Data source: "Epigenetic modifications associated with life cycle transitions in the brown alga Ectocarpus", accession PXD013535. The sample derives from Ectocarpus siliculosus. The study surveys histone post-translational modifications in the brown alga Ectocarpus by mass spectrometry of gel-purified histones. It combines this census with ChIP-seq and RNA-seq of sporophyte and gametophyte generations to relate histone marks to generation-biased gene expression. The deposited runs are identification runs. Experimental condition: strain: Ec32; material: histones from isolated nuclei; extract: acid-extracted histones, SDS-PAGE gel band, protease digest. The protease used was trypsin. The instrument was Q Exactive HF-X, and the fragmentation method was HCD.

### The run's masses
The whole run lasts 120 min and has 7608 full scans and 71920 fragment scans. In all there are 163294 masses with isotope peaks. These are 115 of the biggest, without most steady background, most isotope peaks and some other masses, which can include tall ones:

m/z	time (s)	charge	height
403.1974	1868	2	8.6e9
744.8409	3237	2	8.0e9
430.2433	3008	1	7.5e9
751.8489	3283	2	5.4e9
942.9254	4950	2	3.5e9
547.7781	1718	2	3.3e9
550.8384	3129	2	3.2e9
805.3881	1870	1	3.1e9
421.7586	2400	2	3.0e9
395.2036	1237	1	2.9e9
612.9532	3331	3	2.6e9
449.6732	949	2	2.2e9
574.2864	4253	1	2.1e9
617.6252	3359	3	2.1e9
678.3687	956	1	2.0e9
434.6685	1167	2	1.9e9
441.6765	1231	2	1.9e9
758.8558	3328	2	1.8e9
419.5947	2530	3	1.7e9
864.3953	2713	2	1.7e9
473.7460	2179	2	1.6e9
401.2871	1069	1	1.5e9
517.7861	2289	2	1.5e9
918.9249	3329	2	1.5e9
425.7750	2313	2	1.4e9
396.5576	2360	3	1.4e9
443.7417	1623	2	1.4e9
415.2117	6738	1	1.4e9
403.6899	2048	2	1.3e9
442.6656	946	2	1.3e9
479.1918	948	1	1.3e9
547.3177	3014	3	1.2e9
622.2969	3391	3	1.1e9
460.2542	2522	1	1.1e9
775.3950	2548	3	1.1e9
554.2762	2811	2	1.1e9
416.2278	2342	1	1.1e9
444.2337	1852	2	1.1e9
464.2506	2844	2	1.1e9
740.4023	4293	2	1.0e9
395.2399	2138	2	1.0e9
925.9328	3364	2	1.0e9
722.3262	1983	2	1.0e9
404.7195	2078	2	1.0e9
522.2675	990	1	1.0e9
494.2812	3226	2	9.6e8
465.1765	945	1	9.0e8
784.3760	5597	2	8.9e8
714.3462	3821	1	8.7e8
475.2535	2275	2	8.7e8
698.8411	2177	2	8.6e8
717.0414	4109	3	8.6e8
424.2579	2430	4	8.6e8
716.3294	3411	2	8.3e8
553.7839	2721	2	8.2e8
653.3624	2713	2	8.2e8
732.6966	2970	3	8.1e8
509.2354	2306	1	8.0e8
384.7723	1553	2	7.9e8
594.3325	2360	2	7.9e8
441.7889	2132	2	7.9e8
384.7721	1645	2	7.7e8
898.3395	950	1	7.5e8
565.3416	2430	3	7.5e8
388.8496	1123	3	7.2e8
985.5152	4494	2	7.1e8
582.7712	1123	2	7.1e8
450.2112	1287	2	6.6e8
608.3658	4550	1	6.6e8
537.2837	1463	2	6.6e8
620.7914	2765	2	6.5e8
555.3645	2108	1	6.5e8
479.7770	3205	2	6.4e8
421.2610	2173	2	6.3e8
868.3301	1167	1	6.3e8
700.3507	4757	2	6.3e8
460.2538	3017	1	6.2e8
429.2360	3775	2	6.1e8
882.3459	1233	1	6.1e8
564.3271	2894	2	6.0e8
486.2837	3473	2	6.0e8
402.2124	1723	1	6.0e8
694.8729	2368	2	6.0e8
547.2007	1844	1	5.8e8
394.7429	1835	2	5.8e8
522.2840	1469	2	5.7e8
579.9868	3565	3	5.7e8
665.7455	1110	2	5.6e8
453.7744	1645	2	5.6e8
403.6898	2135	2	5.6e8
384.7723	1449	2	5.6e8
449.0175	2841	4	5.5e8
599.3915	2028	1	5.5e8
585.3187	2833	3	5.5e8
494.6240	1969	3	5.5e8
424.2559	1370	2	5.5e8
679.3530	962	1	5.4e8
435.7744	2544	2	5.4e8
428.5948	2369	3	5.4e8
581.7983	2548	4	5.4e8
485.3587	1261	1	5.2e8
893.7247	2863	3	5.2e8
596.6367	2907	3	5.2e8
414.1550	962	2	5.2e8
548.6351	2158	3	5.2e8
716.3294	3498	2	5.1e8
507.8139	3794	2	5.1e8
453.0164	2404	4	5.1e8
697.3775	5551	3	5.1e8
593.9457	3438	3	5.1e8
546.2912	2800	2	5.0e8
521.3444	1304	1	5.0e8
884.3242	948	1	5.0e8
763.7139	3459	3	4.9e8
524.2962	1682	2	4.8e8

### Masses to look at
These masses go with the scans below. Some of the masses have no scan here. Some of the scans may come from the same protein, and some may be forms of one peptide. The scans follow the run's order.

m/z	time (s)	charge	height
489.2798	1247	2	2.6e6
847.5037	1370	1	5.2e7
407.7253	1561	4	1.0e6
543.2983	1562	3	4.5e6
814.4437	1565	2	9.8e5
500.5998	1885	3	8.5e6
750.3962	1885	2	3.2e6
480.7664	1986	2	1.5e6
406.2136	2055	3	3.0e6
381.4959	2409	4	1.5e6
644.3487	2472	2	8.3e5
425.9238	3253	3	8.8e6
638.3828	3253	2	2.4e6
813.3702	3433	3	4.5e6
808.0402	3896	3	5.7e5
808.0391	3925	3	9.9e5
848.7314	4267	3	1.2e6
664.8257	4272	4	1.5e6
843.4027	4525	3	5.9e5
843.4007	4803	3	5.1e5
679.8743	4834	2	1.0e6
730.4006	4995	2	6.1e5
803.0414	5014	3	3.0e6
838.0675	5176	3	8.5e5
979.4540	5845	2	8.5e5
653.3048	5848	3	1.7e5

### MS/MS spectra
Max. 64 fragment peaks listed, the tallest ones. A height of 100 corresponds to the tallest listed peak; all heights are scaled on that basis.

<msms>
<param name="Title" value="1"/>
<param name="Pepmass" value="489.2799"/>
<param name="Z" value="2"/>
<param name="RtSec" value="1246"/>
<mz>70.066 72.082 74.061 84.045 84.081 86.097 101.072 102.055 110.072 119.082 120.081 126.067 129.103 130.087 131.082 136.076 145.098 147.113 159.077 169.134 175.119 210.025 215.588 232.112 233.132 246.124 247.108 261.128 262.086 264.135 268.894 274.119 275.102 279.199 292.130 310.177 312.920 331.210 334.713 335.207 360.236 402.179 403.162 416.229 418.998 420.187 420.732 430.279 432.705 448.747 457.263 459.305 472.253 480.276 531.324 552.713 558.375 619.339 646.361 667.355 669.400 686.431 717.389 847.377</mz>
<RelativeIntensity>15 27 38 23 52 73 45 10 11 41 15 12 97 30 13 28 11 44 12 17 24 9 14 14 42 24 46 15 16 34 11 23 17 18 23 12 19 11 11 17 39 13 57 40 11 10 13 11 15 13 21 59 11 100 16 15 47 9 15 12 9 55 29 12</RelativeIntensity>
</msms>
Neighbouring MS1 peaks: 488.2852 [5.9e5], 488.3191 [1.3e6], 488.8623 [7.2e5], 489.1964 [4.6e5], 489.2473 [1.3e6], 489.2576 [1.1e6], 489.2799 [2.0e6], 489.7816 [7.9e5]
Ranked matches:
1) QYQVVGRK, very strong, 99%
Assignments: imm. V (72.08), imm. Q-NH3 (84.05), imm. K-NH3 (84.08), a1 (101.07), y1-H2O (129.10), y1-NH3 (130.09), imm. Y (136.08), y1 (147.11), a2 (264.14), b2-H2O (274.12), b2-NH3 (275.10), b2 (292.13), y6-NH3++ (335.21), y3 (360.24), b3-H2O (402.18), b3-NH3 (403.16), b7++ (416.23), b3 (420.19), y4 (459.31), precursor-H2O++ (480.28), y5 (558.38), y6-NH3 (669.40), y6 (686.43)

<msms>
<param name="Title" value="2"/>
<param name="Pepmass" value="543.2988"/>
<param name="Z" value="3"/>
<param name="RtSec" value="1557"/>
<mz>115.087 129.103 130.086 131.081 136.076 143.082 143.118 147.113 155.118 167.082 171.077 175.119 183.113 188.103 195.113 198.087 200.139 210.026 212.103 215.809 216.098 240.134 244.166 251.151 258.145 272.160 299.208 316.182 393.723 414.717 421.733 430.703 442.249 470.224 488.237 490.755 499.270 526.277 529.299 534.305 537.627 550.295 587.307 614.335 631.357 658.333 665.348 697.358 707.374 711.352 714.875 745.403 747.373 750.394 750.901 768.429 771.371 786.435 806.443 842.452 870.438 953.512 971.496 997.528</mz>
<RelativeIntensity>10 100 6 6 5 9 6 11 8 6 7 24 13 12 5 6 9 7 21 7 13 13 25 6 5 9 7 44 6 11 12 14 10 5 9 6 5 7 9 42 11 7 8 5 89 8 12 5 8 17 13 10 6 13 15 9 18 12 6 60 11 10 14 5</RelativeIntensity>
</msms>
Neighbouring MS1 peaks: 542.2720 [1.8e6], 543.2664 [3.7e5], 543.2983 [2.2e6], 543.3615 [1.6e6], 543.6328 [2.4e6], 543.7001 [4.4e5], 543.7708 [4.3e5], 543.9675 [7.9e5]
Ranked matches:
1) KAVTEKEPNPPVYR, very strong, 99%
Assignments: imm. Y (136.08), y1 (175.12), b2-NH3 (183.11), internal PP (195.11), b2 (200.14), internal PN (212.10), internal EK-H2O (240.13), internal EK (258.15), internal AVT (272.16), b3 (299.21), y5++ (316.18), b7++ (393.72), y7++ (421.73), b8++ (442.25), internal TEKE (488.24), b9-NH3++ (490.76), b9++ (499.27), b5 (529.30), y4 (534.31), precursor-NH3+++ (537.63), y9++ (550.30), y5-NH3 (614.34), y5 (631.36), y11++ (665.35), y12++ (714.88), y6 (745.40), y13++ (750.39), y13++ M+1 (750.90), b7-H2O (768.43), b7 (786.44), y7 (842.45), y8 (971.50), b9 (997.53)

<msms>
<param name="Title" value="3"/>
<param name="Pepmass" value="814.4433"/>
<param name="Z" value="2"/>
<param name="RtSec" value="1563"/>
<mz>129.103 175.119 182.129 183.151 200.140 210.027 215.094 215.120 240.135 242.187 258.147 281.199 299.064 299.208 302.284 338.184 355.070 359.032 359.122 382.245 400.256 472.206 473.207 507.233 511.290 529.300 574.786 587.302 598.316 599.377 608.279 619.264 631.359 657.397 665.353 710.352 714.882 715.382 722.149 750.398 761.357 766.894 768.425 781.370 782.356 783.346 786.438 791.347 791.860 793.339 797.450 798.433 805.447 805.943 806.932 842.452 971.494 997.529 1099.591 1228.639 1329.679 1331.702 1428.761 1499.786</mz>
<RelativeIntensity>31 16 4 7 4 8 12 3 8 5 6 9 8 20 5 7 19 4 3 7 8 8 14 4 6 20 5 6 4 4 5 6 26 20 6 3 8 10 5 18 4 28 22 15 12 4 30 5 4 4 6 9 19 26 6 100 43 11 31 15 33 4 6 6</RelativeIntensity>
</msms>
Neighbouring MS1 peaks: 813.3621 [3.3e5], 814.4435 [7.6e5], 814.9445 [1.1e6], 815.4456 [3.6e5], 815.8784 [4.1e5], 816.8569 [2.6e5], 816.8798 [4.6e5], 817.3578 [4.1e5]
The same neutral mass as scan 2, in a different charge state and at about the same time. Shared peaks include that scan's b9, y1, y5, y7, y8, y11++, y12++ and y13++.
Ranked matches:
1) KAVTEKEPNPPVYR, very strong, 99%
Assignments: y1 (175.12), b2-H2O (182.13), b2 (200.14), internal EK-H2O (240.14), internal EK (258.15), b3-H2O (281.20), b3 (299.21), y2 (338.18), b4-H2O (382.25), b4 (400.26), b5-H2O (511.29), b5 (529.30), y5 (631.36), b6 (657.40), y11++ (665.35), y12++ (714.88), y12++ M+1 (715.38), y13++ (750.40), b7-H2O (768.43), b7 (786.44), precursor-H2O++ (805.45), precursor-NH3++ (805.94), y7 (842.45), y8 (971.49), b9 (997.53), y9 (1099.59), y10 (1228.64), y11 (1329.68), y12 (1428.76), y13 (1499.79)

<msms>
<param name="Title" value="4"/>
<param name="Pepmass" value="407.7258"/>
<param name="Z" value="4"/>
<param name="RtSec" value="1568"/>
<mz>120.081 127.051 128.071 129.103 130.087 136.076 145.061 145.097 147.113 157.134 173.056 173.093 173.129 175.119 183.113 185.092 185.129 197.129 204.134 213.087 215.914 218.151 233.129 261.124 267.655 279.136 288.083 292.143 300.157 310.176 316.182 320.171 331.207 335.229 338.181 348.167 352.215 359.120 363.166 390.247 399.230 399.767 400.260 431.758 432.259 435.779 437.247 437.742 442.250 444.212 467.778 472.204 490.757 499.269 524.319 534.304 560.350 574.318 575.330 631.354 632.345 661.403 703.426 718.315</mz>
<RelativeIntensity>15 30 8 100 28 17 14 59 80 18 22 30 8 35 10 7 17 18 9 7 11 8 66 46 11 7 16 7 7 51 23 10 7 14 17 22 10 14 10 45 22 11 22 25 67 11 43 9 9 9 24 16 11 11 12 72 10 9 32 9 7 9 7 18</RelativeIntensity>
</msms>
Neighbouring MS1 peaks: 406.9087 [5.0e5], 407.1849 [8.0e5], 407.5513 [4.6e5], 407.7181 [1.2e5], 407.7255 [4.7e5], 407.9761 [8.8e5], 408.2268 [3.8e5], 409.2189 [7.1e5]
Same neutral mass as scan 2, in a different charge state and at about the same time. The peaks in common include scan 2's b8++, b9++, y1, y4, y5 and y5++.
Ranked matches:
1) KAVTEKEPNPPVYR, very strong, 99%
Assignments: imm. Y (136.08), y1 (175.12), b2-NH3 (183.11), y4++ (267.66), y5++ (316.18), y2-H2O (320.17), y2 (338.18), b4 (400.26), y3 (437.25), b8++ (442.25), b9-NH3++ (490.76), b9++ (499.27), y4 (534.30), y5 (631.35)

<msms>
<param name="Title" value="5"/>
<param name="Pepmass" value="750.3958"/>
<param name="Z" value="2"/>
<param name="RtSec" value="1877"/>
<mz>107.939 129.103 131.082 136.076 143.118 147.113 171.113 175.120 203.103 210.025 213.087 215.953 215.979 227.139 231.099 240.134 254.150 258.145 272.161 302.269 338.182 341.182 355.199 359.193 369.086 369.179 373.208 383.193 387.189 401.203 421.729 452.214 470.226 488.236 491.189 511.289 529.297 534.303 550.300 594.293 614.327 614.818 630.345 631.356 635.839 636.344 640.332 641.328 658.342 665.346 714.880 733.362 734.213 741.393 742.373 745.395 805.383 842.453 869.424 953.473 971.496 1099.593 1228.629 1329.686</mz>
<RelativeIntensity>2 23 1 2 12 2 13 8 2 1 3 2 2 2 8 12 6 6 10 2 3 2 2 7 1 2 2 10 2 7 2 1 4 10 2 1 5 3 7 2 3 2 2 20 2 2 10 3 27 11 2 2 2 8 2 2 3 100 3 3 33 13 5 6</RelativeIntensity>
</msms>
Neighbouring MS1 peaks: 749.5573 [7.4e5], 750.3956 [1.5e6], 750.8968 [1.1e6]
Compared with scan 3, the neutral mass is about 128.10 Da lighter. Shared peaks include that scan's y5, y7, y8, y9, y10, y11, y11++ and y12++. Moved by the same mass: scan 3's b3 to 171.11 (b2 here), b4 to 272.16 (b3 here), b5 to 401.20 (b4 here), b6 to 529.30 (b5 here), b7 to 658.34 (b6 here).
Ranked matches:
1) AVTEKEPNPPVYR, very strong, 99%
Assignments: imm. Y (136.08), a2 (143.12), b2 (171.11), y1 (175.12), internal TE-CO (203.10), internal TE-H2O (213.09), internal TE (231.10), internal EK-H2O (240.13), b3-H2O (254.15), internal EK (258.15), b3 (272.16), y2 (338.18), internal TEK-H2O (341.18), internal KEP (355.20), internal TEK (359.19), internal EKE-H2O (369.18), y6++ (373.21), b4-H2O (383.19), internal EKE (387.19), b4 (401.20), y7++ (421.73), internal TEKE (488.24), b5-H2O (511.29), b5 (529.30), y4 (534.30), y9++ (550.30), y5-NH3 (614.33), y10++ (614.82), a6 (630.35), y5 (631.36), b6-H2O (640.33), b6 (658.34), y11++ (665.35), y12++ (714.88), precursor-H2O++ (741.39), y6 (745.40), y7 (842.45), y8-H2O (953.47), y8 (971.50), y9 (1099.59), y10 (1228.63), y11 (1329.69)

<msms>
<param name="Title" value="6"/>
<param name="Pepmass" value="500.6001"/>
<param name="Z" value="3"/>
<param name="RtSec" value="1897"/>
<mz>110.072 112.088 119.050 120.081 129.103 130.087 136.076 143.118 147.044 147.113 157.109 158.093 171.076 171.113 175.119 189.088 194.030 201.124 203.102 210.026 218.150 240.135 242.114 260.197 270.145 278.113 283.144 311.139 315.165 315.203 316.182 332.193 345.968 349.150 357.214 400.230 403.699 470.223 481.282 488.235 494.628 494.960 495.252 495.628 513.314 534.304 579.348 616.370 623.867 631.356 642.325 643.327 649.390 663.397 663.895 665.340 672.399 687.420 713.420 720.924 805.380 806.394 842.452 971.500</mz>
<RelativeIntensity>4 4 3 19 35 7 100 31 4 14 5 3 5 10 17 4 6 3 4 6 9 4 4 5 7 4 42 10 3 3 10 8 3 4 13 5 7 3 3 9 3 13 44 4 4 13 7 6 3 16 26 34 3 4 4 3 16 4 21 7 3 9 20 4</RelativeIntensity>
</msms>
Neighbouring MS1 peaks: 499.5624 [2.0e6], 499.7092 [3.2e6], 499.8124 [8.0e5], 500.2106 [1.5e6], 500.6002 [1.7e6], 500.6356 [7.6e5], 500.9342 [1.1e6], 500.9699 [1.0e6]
The same neutral mass as scan 5, at another charge and at about the same time. Shared peaks include scan 5's b2, y1, y4, y5, y7, y8 and y11++.
Ranked matches:
1) AVTEKEPNPPVYR, very strong, 99%
Assignments: imm. R-NH3 (112.09), imm. Y (136.08), a2 (143.12), y1-H2O (157.11), y1-NH3 (158.09), b2 (171.11), y1 (175.12), y5++ (316.18), internal TEKE (488.24), y4 (534.30), y5 (631.36), y11++ (665.34), y7 (842.45), y8 (971.50)

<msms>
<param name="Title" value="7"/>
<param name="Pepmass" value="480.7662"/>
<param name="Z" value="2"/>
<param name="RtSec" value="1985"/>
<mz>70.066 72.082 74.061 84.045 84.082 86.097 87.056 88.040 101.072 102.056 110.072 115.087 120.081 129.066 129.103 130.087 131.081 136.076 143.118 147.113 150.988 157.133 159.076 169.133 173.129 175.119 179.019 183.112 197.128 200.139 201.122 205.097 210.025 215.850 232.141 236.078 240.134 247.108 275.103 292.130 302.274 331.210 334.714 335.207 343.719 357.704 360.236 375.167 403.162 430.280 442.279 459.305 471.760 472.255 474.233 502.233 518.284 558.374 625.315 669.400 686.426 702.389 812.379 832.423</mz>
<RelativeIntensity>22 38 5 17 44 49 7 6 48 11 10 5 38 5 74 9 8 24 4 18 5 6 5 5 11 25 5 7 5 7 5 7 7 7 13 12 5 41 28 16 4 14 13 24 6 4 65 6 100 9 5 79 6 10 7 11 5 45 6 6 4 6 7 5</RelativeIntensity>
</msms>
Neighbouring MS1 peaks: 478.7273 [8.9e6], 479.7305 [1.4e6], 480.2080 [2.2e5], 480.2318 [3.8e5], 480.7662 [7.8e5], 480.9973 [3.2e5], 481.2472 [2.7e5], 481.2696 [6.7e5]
Relative to scan 1, the neutral mass is about 17.03 Da lighter. Shared peaks include scan 1's y1, y3, y4, y5 and y6. Moved by the same mass: scan 1's b2 to 275.10, b3 to 403.16.
Ranked matches:
1) (pyro)-QYQVVGRK, very strong, 99%
Assignments: imm. V (72.08), a1 (84.05), imm. K-NH3 (84.08), imm. Q (101.07), y1-H2O (129.10), y1-NH3 (130.09), imm. Y (136.08), y1 (147.11), a2 (247.11), b2 (275.10), internal YQ (292.13), y6-NH3++ (335.21), y6++ (343.72), y3 (360.24), a3 (375.17), b3 (403.16), y4-NH3 (442.28), y4 (459.31), precursor-H2O++ (471.76), precursor-NH3++ (472.26), a4 (474.23), b4 (502.23), y5 (558.37), y6-NH3 (669.40), y6 (686.43)

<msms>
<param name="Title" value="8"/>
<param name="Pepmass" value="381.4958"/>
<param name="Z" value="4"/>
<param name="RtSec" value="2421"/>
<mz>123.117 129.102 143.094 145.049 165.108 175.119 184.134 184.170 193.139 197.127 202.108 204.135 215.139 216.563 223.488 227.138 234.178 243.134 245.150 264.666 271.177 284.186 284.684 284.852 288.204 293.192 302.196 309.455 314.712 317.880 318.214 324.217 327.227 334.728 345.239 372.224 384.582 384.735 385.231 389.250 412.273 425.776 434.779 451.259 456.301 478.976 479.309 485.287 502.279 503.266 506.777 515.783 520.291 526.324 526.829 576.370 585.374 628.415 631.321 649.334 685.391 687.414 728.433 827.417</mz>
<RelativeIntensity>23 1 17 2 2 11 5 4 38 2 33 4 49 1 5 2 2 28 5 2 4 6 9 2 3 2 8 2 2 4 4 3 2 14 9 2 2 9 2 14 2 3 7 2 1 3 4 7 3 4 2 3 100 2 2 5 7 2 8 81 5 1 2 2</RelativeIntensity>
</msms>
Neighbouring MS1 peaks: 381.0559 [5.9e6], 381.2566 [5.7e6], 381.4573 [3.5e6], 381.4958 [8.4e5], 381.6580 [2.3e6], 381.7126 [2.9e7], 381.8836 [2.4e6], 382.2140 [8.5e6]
Ranked matches: not identified

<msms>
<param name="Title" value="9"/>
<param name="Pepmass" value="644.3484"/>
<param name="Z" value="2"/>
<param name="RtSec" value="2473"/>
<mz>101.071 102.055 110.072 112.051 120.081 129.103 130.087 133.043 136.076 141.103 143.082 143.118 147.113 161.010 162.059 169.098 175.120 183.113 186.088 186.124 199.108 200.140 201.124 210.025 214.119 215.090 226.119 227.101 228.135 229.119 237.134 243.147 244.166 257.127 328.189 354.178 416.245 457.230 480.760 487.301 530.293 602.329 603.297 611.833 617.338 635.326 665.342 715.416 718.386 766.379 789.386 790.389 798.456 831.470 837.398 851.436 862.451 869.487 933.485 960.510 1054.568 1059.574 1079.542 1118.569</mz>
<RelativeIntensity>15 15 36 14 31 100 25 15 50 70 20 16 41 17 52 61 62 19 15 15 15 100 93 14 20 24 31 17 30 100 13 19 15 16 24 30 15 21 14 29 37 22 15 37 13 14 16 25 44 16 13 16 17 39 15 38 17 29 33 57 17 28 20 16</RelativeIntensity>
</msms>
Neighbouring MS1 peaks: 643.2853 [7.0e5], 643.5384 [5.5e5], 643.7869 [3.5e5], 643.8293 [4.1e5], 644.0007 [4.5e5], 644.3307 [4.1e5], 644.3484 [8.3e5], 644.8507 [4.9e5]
Ranked matches:
1) DIVELTEKNAR, very strong, 99%
Assignments: imm. E (102.06), y1 (175.12), a2 (201.12), b2 (229.12), b3 (328.19), b4 (457.23), y8++ (480.76), y9++ (530.29), y5 (617.34), y6 (718.39), y7 (831.47), y8 (960.51), y9 (1059.57)

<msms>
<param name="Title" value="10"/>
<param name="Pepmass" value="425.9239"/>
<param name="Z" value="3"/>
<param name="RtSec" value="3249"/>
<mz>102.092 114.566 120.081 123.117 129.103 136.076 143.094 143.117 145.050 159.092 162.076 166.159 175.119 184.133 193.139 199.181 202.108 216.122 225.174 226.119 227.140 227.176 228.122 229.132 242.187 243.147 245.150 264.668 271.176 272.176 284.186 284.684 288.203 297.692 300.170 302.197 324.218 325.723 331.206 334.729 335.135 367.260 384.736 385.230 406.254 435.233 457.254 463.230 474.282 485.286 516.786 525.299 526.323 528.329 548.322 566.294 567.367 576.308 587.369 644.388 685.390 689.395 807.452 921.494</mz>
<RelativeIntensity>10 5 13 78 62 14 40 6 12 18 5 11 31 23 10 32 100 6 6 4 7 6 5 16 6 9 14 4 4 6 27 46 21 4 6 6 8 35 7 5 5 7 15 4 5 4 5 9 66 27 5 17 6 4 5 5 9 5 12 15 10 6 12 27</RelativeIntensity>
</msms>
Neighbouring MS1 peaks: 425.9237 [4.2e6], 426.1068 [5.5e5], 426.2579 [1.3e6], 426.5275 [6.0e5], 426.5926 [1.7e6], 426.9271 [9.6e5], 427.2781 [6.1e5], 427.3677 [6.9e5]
Ranked matches:
1) IIKNYGIWLR, very strong, 99%
Assignments: imm. Y (136.08), imm. W (159.09), y1 (175.12), a2 (199.18), b2 (227.18), y3-NH3++ (229.13), y2-NH3 (271.18), y2 (288.20), internal NYG (335.14), y3-NH3 (457.25), internal KNYG (463.23), y3 (474.28), y8-NH3++ (516.79), y8++ (525.30), y4 (587.37), y5 (644.39), b6 (689.40), y6 (807.45), y7 (921.49)

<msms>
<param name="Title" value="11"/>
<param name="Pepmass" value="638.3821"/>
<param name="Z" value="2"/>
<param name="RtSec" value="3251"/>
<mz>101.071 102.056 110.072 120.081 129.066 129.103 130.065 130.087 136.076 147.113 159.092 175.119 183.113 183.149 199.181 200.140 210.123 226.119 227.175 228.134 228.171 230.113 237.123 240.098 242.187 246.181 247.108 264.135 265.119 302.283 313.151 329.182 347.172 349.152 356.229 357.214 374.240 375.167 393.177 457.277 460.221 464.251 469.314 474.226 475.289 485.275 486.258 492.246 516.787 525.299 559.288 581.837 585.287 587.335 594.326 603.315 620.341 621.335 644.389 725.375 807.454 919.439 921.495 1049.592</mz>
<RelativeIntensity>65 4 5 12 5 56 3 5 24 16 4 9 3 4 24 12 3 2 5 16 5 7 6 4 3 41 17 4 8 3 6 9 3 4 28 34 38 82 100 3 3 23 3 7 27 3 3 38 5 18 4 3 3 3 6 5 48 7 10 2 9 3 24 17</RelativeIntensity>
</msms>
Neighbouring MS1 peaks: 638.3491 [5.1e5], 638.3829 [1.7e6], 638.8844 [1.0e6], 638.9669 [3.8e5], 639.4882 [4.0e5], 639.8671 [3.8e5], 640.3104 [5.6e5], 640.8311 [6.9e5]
Same neutral mass as scan 10, in a different charge state and at about the same time. Recurring here: scan 10's b2, y1, y5, y6, y7 and y8++.
Ranked matches:
1) IIKNYGIWLR, very strong, 99%
Assignments: imm. Y (136.08), imm. W (159.09), y1 (175.12), a2 (199.18), b2 (227.18), b4 (469.31), y8-NH3++ (516.79), y8++ (525.30), y9++ (581.84), y5 (644.39), y6 (807.45), y7 (921.50), y8 (1049.59)

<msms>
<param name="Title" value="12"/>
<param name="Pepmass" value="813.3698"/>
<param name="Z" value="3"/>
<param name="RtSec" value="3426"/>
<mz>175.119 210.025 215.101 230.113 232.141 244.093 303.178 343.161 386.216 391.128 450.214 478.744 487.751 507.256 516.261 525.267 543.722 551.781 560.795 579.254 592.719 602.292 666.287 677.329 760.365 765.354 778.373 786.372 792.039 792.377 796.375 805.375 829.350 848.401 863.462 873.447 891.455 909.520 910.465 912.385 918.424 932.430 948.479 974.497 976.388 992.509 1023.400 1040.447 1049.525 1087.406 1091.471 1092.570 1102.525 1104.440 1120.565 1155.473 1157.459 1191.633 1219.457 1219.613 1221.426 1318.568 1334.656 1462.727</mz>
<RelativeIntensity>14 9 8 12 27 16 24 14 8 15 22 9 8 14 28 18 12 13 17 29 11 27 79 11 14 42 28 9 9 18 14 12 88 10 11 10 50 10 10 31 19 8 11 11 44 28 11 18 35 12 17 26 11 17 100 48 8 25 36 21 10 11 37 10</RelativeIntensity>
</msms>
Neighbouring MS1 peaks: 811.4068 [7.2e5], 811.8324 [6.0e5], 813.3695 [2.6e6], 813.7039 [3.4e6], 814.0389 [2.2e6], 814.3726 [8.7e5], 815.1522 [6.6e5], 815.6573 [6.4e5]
Ranked matches:
1) EYRDLTLTGAVDQM(ox)YSEM(ox)AGR, very strong, 99%
Assignments: y1 (175.12), internal VD (215.10), internal TGA (230.11), y2 (232.14), internal DQ (244.09), y3 (303.18), internal VDQ (343.16), y4-CH4SO (386.22), internal DQM(ox) (391.13), y4 (450.21), b8-H2O++ (487.75), b9-H2O++ (516.26), b9++ (525.27), y9-H2O++ (543.72), b10-H2O++ (551.78), y5 (579.25), y6-CH4SO (602.29), y6 (666.29), b5 (677.33), b6-H2O (760.37), y7-CH4SO (765.35), b6 (778.37), precursor-CH4SO+++ (792.04), precursor-CH4SO+++ M+1 (792.38), b14-H2O++ (796.38), b14++ (805.38), y7 (829.35), a7 (863.46), b7-H2O (873.45), b7 (891.46), y8-CH4SO (912.39), b8-H2O (974.50), y8 (976.39), b8 (992.51), y9-CH4SO (1040.45), b9 (1049.53), y9-NH3 (1087.41), a10 (1092.57), y9 (1104.44), b10 (1120.57), y10-CH4SO (1155.47), y10 (1219.46), b12 (1334.66), b13 (1462.73)

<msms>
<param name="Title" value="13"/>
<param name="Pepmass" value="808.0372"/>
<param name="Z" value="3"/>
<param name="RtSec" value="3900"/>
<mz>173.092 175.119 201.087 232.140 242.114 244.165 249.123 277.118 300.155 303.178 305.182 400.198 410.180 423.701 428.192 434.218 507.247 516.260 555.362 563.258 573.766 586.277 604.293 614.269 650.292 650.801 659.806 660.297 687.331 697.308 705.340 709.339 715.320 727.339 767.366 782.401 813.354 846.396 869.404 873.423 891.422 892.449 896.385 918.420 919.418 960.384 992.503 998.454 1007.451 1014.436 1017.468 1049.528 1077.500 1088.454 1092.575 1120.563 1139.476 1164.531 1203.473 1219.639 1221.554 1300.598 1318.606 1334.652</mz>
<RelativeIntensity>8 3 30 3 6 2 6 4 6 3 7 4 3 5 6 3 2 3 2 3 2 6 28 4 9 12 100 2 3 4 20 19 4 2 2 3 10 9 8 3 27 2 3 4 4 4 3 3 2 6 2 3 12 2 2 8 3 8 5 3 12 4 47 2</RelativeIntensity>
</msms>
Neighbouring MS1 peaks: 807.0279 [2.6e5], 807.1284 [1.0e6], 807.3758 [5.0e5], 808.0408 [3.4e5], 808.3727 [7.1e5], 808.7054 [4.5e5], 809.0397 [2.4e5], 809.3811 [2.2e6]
Relative to scan 12, the neutral mass is about 16.00 Da lighter. Recurring here: that scan's b8, b9, b10, b12, y1, y2 and y3. Shifted by that mass: that scan's y4 to 434.22, y5 to 563.26, y6 to 650.29, y7 to 813.35, y8 to 960.38.
Ranked matches:
1) EYRDLTLTGAVDQM(ox)YSEMAGR, strong, 90%
Assignments: y1 (175.12), y2 (232.14), y3 (303.18), y4 (434.22), b9-H2O++ (516.26), y5 (563.26), y6 (650.29), b5-NH3 (660.30), y7 (813.35), y8 (960.38), b8 (992.50), b9 (1049.53), y9 (1088.45), a10 (1092.58), b10 (1120.56), y10-CH4SO (1139.48), y10 (1203.47), b11 (1219.64), b12 (1334.65)

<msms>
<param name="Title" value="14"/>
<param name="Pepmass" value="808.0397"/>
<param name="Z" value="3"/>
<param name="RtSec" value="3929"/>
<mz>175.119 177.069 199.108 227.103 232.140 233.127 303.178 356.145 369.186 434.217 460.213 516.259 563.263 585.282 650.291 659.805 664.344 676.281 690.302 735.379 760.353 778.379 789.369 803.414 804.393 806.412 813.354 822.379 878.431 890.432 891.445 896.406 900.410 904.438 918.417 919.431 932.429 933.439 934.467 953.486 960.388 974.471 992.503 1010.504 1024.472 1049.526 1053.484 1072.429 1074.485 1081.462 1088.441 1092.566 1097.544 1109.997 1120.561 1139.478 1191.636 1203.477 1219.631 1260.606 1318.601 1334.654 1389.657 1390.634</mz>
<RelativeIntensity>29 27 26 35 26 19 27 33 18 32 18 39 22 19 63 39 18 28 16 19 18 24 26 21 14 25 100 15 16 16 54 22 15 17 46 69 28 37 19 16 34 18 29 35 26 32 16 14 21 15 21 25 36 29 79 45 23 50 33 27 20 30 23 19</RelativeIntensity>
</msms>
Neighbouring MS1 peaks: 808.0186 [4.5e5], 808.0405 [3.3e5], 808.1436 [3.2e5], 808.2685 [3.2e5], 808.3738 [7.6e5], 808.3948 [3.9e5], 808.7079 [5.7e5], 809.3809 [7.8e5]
The same precursor as scan 13 and at about the same time. Recurring here: that scan's y3, y4, y5, y6, y7, y8, y9 and y10.
Ranked matches:
1) EYRDLTLTGAVDQM(ox)YSEMAGR, very strong, 99%
Assignments: y1 (175.12), y2 (232.14), y3 (303.18), y4 (434.22), b9-H2O++ (516.26), y5 (563.26), y6 (650.29), b6-H2O (760.35), b6 (778.38), y7 (813.35), b7 (891.45), y8 (960.39), b8 (992.50), b9 (1049.53), y9 (1088.44), a10 (1092.57), b10 (1120.56), y10-CH4SO (1139.48), a11 (1191.64), y10 (1203.48), b11 (1219.63), b12 (1334.65)

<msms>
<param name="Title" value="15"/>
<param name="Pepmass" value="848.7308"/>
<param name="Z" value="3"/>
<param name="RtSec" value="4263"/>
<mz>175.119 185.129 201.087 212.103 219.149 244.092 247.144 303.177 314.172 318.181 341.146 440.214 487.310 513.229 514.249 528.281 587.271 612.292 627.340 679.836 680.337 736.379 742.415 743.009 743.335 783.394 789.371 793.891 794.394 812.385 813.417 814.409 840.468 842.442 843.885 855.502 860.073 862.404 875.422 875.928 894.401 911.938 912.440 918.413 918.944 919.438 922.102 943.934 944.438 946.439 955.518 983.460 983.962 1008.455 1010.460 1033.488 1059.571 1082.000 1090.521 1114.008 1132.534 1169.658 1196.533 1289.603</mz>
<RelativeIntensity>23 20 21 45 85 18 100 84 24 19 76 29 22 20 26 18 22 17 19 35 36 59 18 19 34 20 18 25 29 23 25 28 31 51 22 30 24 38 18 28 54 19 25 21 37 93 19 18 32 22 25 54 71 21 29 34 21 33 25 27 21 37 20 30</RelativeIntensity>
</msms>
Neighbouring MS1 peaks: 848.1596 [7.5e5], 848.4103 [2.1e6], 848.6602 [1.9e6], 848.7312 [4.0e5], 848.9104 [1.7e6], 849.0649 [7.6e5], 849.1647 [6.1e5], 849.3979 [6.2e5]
Ranked matches:
1) VFAPNEVTGASQFWYLM(ox)HQM(ox)R, very strong, 99%
Assignments: y1 (175.12), a2 (219.15), b2 (247.14), b3 (318.18), internal PNE (341.15), internal PNEV (440.21), y4 (587.27), y18+++ (743.01), y6-CH4SO (783.39), y13++ (843.89), y14-CH4SO++ (862.40), y14++ (894.40), y15-CH4SO++ (911.94), y15-CH4SO++ M+1 (912.44), y15++ (943.93), y15++ M+1 (944.44), y16++ (1008.46), y7 (1010.46), y18-CH4SO++ (1082.00), y18++ (1114.01), y8-CH4SO (1132.53), y8 (1196.53)
Another precursor seems to contribute: KGDQVTLIGFGTFSVK/2 at m/z 848.97, with b5 (528.28), y8 (842.44), y9 (955.52), y11 (1169.66)

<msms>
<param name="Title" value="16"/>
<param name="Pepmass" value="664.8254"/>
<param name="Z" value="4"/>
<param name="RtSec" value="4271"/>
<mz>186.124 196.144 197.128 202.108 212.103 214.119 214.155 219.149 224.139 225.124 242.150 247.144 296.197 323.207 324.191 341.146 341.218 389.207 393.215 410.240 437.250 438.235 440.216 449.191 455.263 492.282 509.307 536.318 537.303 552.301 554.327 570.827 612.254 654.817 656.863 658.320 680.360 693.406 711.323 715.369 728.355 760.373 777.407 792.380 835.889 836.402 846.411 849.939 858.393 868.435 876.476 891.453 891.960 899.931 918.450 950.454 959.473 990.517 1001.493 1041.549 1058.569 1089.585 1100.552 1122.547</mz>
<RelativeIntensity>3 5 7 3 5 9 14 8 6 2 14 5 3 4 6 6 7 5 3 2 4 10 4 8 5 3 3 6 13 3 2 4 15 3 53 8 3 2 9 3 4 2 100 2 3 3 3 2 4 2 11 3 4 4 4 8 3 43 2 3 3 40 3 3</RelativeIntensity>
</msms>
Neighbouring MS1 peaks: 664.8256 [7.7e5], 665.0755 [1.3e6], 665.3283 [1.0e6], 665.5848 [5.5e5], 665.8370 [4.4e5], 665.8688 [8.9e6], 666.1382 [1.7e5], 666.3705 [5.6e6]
Compared with scan 15, this peptide measures about 112.10 Da heavier. Shared peaks include scan 15's b2. Shifted by that mass, divided by the ion's charge: scan 15's y7 to 1122.55 (y8 here), y13++ to 899.93 (y14++ here), y14++ to 950.45 (y15++ here).
Ranked matches:
1) VFAPNEVTGASQFWYLMHQM(ox)RK, moderate, 80%
2) VFAPNEVTGASQFWYLM(ox)HQMRK, very weak, 10%
Assignments, taking the likeliest candidate: a2 (219.15), b2 (247.14), y9++ (654.82), b6 (658.32), y5 (715.37), y10++ (728.36), y11++ (792.38), y12++ (835.89), y6 (846.41), y14++ (899.93), y15-CH4SO++ (918.45), y15++ (950.45), y7 (959.47), y8 (1122.55)

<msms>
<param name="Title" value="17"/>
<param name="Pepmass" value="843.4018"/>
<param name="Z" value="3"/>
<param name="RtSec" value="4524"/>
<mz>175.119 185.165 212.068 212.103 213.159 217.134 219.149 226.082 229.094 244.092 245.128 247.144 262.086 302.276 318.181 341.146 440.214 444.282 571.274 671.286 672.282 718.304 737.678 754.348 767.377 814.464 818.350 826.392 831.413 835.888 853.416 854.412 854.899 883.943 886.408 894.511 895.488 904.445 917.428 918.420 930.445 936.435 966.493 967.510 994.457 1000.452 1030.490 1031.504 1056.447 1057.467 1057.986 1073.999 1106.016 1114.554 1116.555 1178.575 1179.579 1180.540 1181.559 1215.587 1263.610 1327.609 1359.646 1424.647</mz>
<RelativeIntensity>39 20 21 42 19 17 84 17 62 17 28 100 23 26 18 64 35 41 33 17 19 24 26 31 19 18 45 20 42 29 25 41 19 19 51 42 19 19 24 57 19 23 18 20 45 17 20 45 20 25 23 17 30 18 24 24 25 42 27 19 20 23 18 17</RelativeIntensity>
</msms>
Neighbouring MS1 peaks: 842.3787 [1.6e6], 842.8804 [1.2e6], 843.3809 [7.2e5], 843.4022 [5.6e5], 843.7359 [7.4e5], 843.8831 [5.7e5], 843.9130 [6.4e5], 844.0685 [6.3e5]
Relative to scan 15, this peptide measures about 15.99 Da lighter. The peaks in common include scan 15's b2, b3 and y1. Moved by the same mass, divided by the ion's charge: that scan's y4 to 571.27, y7 to 994.46, y8 to 1180.54, y13++ to 835.89, y14++ to 886.41.
Ranked matches:
1) VFAPNEVTGASQFWYLM(ox)HQMR, strong, 95%
Assignments: y1 (175.12), a2 (219.15), b2 (247.14), b3 (318.18), internal PNE (341.15), internal PNEV (440.21), y4 (571.27), y5 (718.30), y18+++ (737.68), y6 (831.41), y13++ (835.89), y14-CH4SO++ (854.41), y14++ (886.41), y7 (994.46), y16++ (1000.45), y17++ (1057.47), y18++ (1106.02), y8 (1180.54), y9-CH4SO (1263.61), y9 (1327.61)

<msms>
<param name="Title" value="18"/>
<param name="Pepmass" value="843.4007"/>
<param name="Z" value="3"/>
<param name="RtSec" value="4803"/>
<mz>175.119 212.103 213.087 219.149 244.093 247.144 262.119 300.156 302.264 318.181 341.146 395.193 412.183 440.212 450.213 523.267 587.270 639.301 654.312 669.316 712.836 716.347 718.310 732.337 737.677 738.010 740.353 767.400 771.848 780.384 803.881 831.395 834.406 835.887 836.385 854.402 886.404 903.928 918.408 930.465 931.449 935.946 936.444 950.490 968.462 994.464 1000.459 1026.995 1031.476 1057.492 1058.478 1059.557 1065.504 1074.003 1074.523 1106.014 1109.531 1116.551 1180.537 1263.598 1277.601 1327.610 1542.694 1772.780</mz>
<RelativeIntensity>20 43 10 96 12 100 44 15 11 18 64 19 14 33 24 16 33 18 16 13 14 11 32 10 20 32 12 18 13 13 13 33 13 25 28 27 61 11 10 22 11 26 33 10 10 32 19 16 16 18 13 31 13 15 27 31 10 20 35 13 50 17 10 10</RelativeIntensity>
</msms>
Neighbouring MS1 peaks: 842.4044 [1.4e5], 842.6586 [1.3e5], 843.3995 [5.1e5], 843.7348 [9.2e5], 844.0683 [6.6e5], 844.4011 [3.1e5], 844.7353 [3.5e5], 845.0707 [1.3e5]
The same precursor as scan 17, but 5 min later. A modification may sit on another residue here, which would move the fragments between the two sites. Shared peaks include that scan's y7, y8, y9, y13++, y14++, y16++, y18++ and y18+++.
Ranked matches:
1) VFAPNEVTGASQFWYLMHQM(ox)R, very strong, 99%
Assignments: y1 (175.12), internal PN (212.10), a2 (219.15), internal NE (244.09), b2 (247.14), b3 (318.18), internal PNE (341.15), internal APNE (412.18), internal PNEV (440.21), y3 (450.21), y4 (587.27), y5-CH4SO (654.31), y5 (718.31), y18+++ (737.68), y18+++ M+1 (738.01), b7-NH3 (740.35), y6-CH4SO (767.40), y11++ (771.85), y13-CH4SO++ (803.88), y6 (831.40), y13++ (835.89), y13++ M+1 (836.39), y14-CH4SO++ (854.40), y14++ (886.40), y7-CH4SO (930.47), y15++ (935.95), y15++ M+1 (936.44), y16-CH4SO++ (968.46), y7 (994.46), y16++ (1000.46), b18-NH3++ (1031.48), y17++ (1057.49), y18-CH4SO++ (1074.00), y18++ (1106.01), y8 (1180.54), y9 (1327.61), y11 (1542.69)

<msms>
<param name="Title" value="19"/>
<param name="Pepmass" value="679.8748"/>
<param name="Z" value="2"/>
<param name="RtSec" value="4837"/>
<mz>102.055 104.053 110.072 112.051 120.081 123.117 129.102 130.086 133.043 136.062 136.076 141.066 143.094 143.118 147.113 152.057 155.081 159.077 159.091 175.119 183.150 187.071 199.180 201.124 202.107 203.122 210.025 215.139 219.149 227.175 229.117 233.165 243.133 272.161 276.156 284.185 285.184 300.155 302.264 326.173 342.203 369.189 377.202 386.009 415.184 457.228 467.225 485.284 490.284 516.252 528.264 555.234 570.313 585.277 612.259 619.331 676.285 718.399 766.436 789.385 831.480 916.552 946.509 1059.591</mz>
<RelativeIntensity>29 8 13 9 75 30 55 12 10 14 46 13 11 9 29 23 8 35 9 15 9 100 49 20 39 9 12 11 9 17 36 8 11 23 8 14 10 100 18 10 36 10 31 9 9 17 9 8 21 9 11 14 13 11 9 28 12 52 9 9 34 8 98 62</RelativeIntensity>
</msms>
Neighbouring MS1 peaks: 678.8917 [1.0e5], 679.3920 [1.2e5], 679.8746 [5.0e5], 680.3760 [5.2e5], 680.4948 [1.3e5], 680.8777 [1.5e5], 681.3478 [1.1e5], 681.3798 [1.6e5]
Ranked matches:
1) GEILDIVELTEK, very strong, 99%
Assignments: imm. E (102.06), y1-H2O (129.10), y1-NH3 (130.09), y1 (147.11), a2 (159.08), b2 (187.07), internal IL-CO (199.18), internal LD-CO (201.12), internal LT (215.14), internal IL (227.18), internal LD (229.12), internal EI (243.13), a3 (272.16), y2 (276.16), b3 (300.16), internal ILD (342.20), y3 (377.20), internal DIVE (457.23), y4 (490.28), b5 (528.26), y5 (619.33), y6 (718.40), y7 (831.48), y8 (946.51), y9 (1059.59)

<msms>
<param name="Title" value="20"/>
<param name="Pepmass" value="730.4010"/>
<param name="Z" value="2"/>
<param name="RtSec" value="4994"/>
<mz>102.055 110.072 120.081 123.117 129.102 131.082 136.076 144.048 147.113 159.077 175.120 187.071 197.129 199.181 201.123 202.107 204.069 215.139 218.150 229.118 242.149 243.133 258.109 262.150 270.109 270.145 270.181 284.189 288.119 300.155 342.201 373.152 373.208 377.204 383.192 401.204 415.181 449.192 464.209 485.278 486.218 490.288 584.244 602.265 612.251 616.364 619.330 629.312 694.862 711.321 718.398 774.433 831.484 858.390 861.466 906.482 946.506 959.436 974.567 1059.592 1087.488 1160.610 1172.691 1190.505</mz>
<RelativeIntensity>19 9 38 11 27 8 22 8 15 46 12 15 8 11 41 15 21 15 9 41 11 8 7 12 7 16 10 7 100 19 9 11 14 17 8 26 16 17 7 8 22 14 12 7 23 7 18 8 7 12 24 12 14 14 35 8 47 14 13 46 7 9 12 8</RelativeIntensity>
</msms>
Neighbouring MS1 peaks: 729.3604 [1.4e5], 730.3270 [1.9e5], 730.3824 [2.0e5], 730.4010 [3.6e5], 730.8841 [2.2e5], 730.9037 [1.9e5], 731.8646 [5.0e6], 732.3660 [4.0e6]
Compared with scan 19, this peptide measures about 101.05 Da heavier. Shared peaks include that scan's y1, y3, y4, y5, y6, y7, y8 and y9. Shifted by that mass: that scan's b2 to 288.12 (b3 here), b3 to 401.20 (b4 here), b5 to 629.31 (b6 here).
Ranked matches:
1) TGEILDIVELTEK, very strong, 99%
Assignments: imm. E (102.06), y1-H2O (129.10), a2 (131.08), y1 (147.11), b2 (159.08), b3-H2O (270.11), b3 (288.12), internal GEI (300.16), internal ILD (342.20), a4 (373.21), y3 (377.20), b4-H2O (383.19), b4 (401.20), y4 (490.29), y5 (619.33), b6 (629.31), y6 (718.40), y7 (831.48), y8 (946.51), y9 (1059.59)

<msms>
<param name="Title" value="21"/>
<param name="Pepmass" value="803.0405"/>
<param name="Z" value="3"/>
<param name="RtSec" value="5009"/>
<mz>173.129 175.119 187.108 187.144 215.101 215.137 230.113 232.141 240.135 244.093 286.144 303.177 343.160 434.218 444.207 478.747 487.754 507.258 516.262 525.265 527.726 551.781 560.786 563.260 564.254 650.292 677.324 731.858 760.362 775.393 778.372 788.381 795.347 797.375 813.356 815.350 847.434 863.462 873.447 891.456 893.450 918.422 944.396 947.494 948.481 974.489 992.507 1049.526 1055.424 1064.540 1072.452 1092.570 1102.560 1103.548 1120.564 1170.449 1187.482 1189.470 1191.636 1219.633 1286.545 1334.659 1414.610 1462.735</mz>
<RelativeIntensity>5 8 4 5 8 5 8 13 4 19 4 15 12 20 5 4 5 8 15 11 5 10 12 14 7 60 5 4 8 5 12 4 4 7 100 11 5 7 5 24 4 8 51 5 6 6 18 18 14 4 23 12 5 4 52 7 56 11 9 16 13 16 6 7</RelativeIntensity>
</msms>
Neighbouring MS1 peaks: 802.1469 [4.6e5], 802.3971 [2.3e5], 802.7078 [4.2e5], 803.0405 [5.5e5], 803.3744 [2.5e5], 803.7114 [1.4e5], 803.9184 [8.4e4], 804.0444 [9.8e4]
Ranked matches:
1) EYRDLTLTGAVDQMYSEMAGR with an M+1 precursor, very strong, 99%
Assignments: y1 (175.12), internal VD-CO (187.11), internal LT-CO (187.14), internal VD (215.10), internal LT (215.14), internal TGA (230.11), y2 (232.14), internal DQ (244.09), y3 (303.18), internal VDQ (343.16), y4 (434.22), b8-H2O++ (487.75), b9-H2O++ (516.26), b9++ (525.27), y9-H2O++ (527.73), b10-H2O++ (551.78), b10++ (560.79), y5 (563.26), y6 (650.29), b5 (677.32), b13++ (731.86), b6-H2O (760.36), b6 (778.37), b14-H2O++ (788.38), y7-H2O (795.35), b14++ (797.38), y7 (813.36), a7 (863.46), b7-H2O (873.45), b7 (891.46), y8 (944.40), b8-H2O (974.49), b8 (992.51), b9 (1049.53), y9-NH3 (1055.42), y9 (1072.45), a10 (1092.57), b10-H2O (1102.56), b10 (1120.56), y10-NH3 (1170.45), y10 (1187.48), a11 (1191.64), b11 (1219.63), y11 (1286.55), b12 (1334.66), y13 (1414.61)

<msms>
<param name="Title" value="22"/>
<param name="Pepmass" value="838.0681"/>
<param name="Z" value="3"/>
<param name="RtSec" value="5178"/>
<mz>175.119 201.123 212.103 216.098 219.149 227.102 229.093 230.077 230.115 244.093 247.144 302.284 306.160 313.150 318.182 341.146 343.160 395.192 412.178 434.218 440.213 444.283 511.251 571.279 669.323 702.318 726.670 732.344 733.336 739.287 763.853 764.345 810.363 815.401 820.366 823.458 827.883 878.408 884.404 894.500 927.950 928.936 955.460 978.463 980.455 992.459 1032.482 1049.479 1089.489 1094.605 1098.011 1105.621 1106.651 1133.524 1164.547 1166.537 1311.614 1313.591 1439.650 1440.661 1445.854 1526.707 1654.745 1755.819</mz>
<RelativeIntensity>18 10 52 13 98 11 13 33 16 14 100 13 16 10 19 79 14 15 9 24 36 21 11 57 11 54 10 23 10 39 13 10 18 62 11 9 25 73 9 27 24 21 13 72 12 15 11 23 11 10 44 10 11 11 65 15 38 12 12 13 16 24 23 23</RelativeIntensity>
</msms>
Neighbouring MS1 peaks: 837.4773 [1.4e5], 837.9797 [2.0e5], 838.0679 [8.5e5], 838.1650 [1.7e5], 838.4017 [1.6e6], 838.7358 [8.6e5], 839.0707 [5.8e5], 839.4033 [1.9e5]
Against scan 18, the neutral mass is about 16.00 Da lighter. The peaks in common include scan 18's b2, b3 and y1. Shifted by that mass: scan 18's y3 to 434.22, y4 to 571.28, y5 to 702.32, y6 to 815.40, y7 to 978.46.
Ranked matches:
1) VFAPNEVTGASQFWYLMHQMR, very strong, 99%
Assignments: y1 (175.12), internal VT (201.12), internal PN (212.10), internal SQ (216.10), a2 (219.15), internal TGA (230.12), internal NE (244.09), b2 (247.14), y2 (306.16), b3 (318.18), internal PNE (341.15), internal NEV (343.16), y3 (434.22), internal PNEV (440.21), y4 (571.28), y5 (702.32), y18+++ (732.34), y11++ (763.85), y6 (815.40), y13++ (827.88), y14++ (878.41), y15++ (927.95), y7 (978.46), y16++ (992.46), y17++ (1049.48), y18-NH3++ (1089.49), y18++ (1098.01), y19++ (1133.52), y8 (1164.55), y9 (1311.61), y10 (1439.65), y10 M+1 (1440.66), y11 (1526.71), y13 (1654.75), y14 (1755.82)

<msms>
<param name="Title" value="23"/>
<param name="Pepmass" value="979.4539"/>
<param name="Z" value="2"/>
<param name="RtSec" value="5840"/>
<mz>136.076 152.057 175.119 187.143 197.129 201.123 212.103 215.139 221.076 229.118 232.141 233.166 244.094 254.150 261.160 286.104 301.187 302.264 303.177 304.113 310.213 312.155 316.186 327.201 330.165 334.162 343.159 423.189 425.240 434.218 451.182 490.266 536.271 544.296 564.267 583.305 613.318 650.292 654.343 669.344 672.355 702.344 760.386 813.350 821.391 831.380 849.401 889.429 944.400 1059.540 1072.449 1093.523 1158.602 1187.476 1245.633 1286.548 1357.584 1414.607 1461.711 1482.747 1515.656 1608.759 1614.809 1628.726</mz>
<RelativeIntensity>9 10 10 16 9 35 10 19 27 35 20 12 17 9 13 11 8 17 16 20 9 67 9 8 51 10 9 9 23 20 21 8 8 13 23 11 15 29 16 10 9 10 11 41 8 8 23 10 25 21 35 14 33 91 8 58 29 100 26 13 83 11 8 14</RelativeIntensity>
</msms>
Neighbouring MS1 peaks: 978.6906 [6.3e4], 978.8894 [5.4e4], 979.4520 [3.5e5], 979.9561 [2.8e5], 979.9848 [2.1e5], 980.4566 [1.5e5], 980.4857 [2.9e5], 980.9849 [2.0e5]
Relative to scan 13, this peptide measures about 464.20 Da lighter. Shared peaks include scan 13's y1, y2, y3, y4, y6 and y7.
Ranked matches:
1) DLTLTGAVDQMYSEMAGR, very strong, 99%
Assignments: imm. Y (136.08), y1 (175.12), internal LT-CO (187.14), internal LT-H2O (197.13), a2 (201.12), internal LT (215.14), b2 (229.12), y2 (232.14), internal DQ (244.09), y3 (303.18), b3-H2O (312.16), internal TLT (316.19), b3 (330.17), internal VDQ (343.16), b4-H2O (425.24), y4 (434.22), b5 (544.30), b6-H2O (583.31), y6 (650.29), b7-H2O (654.34), b7 (672.36), y7 (813.35), y8 (944.40), y9 (1072.45), y10 (1187.48), y11 (1286.55), y12 (1357.58), y13 (1414.61), y14 (1515.66), y15 (1628.73)

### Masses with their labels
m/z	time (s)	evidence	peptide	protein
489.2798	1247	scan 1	QYQVVGRK	Ribosomal protein L18 (D8LL36)
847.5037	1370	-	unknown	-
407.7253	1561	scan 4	KAVTEKEPNPPVYR	Ribosomal protein L18 (D8LL36)
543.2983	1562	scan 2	KAVTEKEPNPPVYR	Ribosomal protein L18 (D8LL36)
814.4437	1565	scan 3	KAVTEKEPNPPVYR	Ribosomal protein L18 (D8LL36)
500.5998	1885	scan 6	AVTEKEPNPPVYR	Ribosomal protein L18 (D8LL36)
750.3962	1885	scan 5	AVTEKEPNPPVYR	Ribosomal protein L18 (D8LL36)
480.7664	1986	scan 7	(pyro)-QYQVVGRK	Ribosomal protein L18 (D8LL36)
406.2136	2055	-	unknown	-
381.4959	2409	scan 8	unknown	-
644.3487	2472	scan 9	DIVELTEKNAR	Ribosomal protein L18 (D8LL36)
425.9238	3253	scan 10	IIKNYGIWLR	Ribosomal protein L18 (D8LL36)
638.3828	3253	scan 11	IIKNYGIWLR	Ribosomal protein L18 (D8LL36)
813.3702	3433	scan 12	EYRDLTLTGAVDQM(ox)YSEM(ox)AGR	Ribosomal protein L18 (D8LL36)
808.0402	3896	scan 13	EYRDLTLTGAVDQM(ox)YSEMAGR	Ribosomal protein L18 (D8LL36)
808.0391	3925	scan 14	EYRDLTLTGAVDQM(ox)YSEMAGR	Ribosomal protein L18 (D8LL36)
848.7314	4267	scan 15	VFAPNEVTGASQFWYLM(ox)HQM(ox)R	Ribosomal protein L18 (D8LL36)
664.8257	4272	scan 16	VFAPNEVTGASQFWYLMHQM(ox)RK (site uncertain)	Ribosomal protein L18 (D8LL36)
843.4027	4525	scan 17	VFAPNEVTGASQFWYLM(ox)HQMR	Ribosomal protein L18 (D8LL36)
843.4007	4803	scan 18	VFAPNEVTGASQFWYLMHQM(ox)R	Ribosomal protein L18 (D8LL36)
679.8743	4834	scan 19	GEILDIVELTEK	Ribosomal protein L18 (D8LL36)
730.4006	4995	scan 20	TGEILDIVELTEK	Ribosomal protein L18 (D8LL36)
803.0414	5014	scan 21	EYRDLTLTGAVDQMYSEMAGR with an M+1 precursor	Ribosomal protein L18 (D8LL36)
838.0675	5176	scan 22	VFAPNEVTGASQFWYLMHQMR	Ribosomal protein L18 (D8LL36)
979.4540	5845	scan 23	DLTLTGAVDQMYSEMAGR	Ribosomal protein L18 (D8LL36)
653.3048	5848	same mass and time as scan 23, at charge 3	DLTLTGAVDQMYSEMAGR	Ribosomal protein L18 (D8LL36)

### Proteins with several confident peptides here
- Scans 1, 2, 3, 4, 5, 6, 7, 9, 10, 11, 12, 13, 14, 15, 16, 17, 18, 19, 20, 21, 22 and 23: 11 peptides of Ribosomal protein L18 (Esi_0321_0011, D8LL36). These scans cover residues 67-87, 90-111, 116-141 and 154-174 of its 238 residues.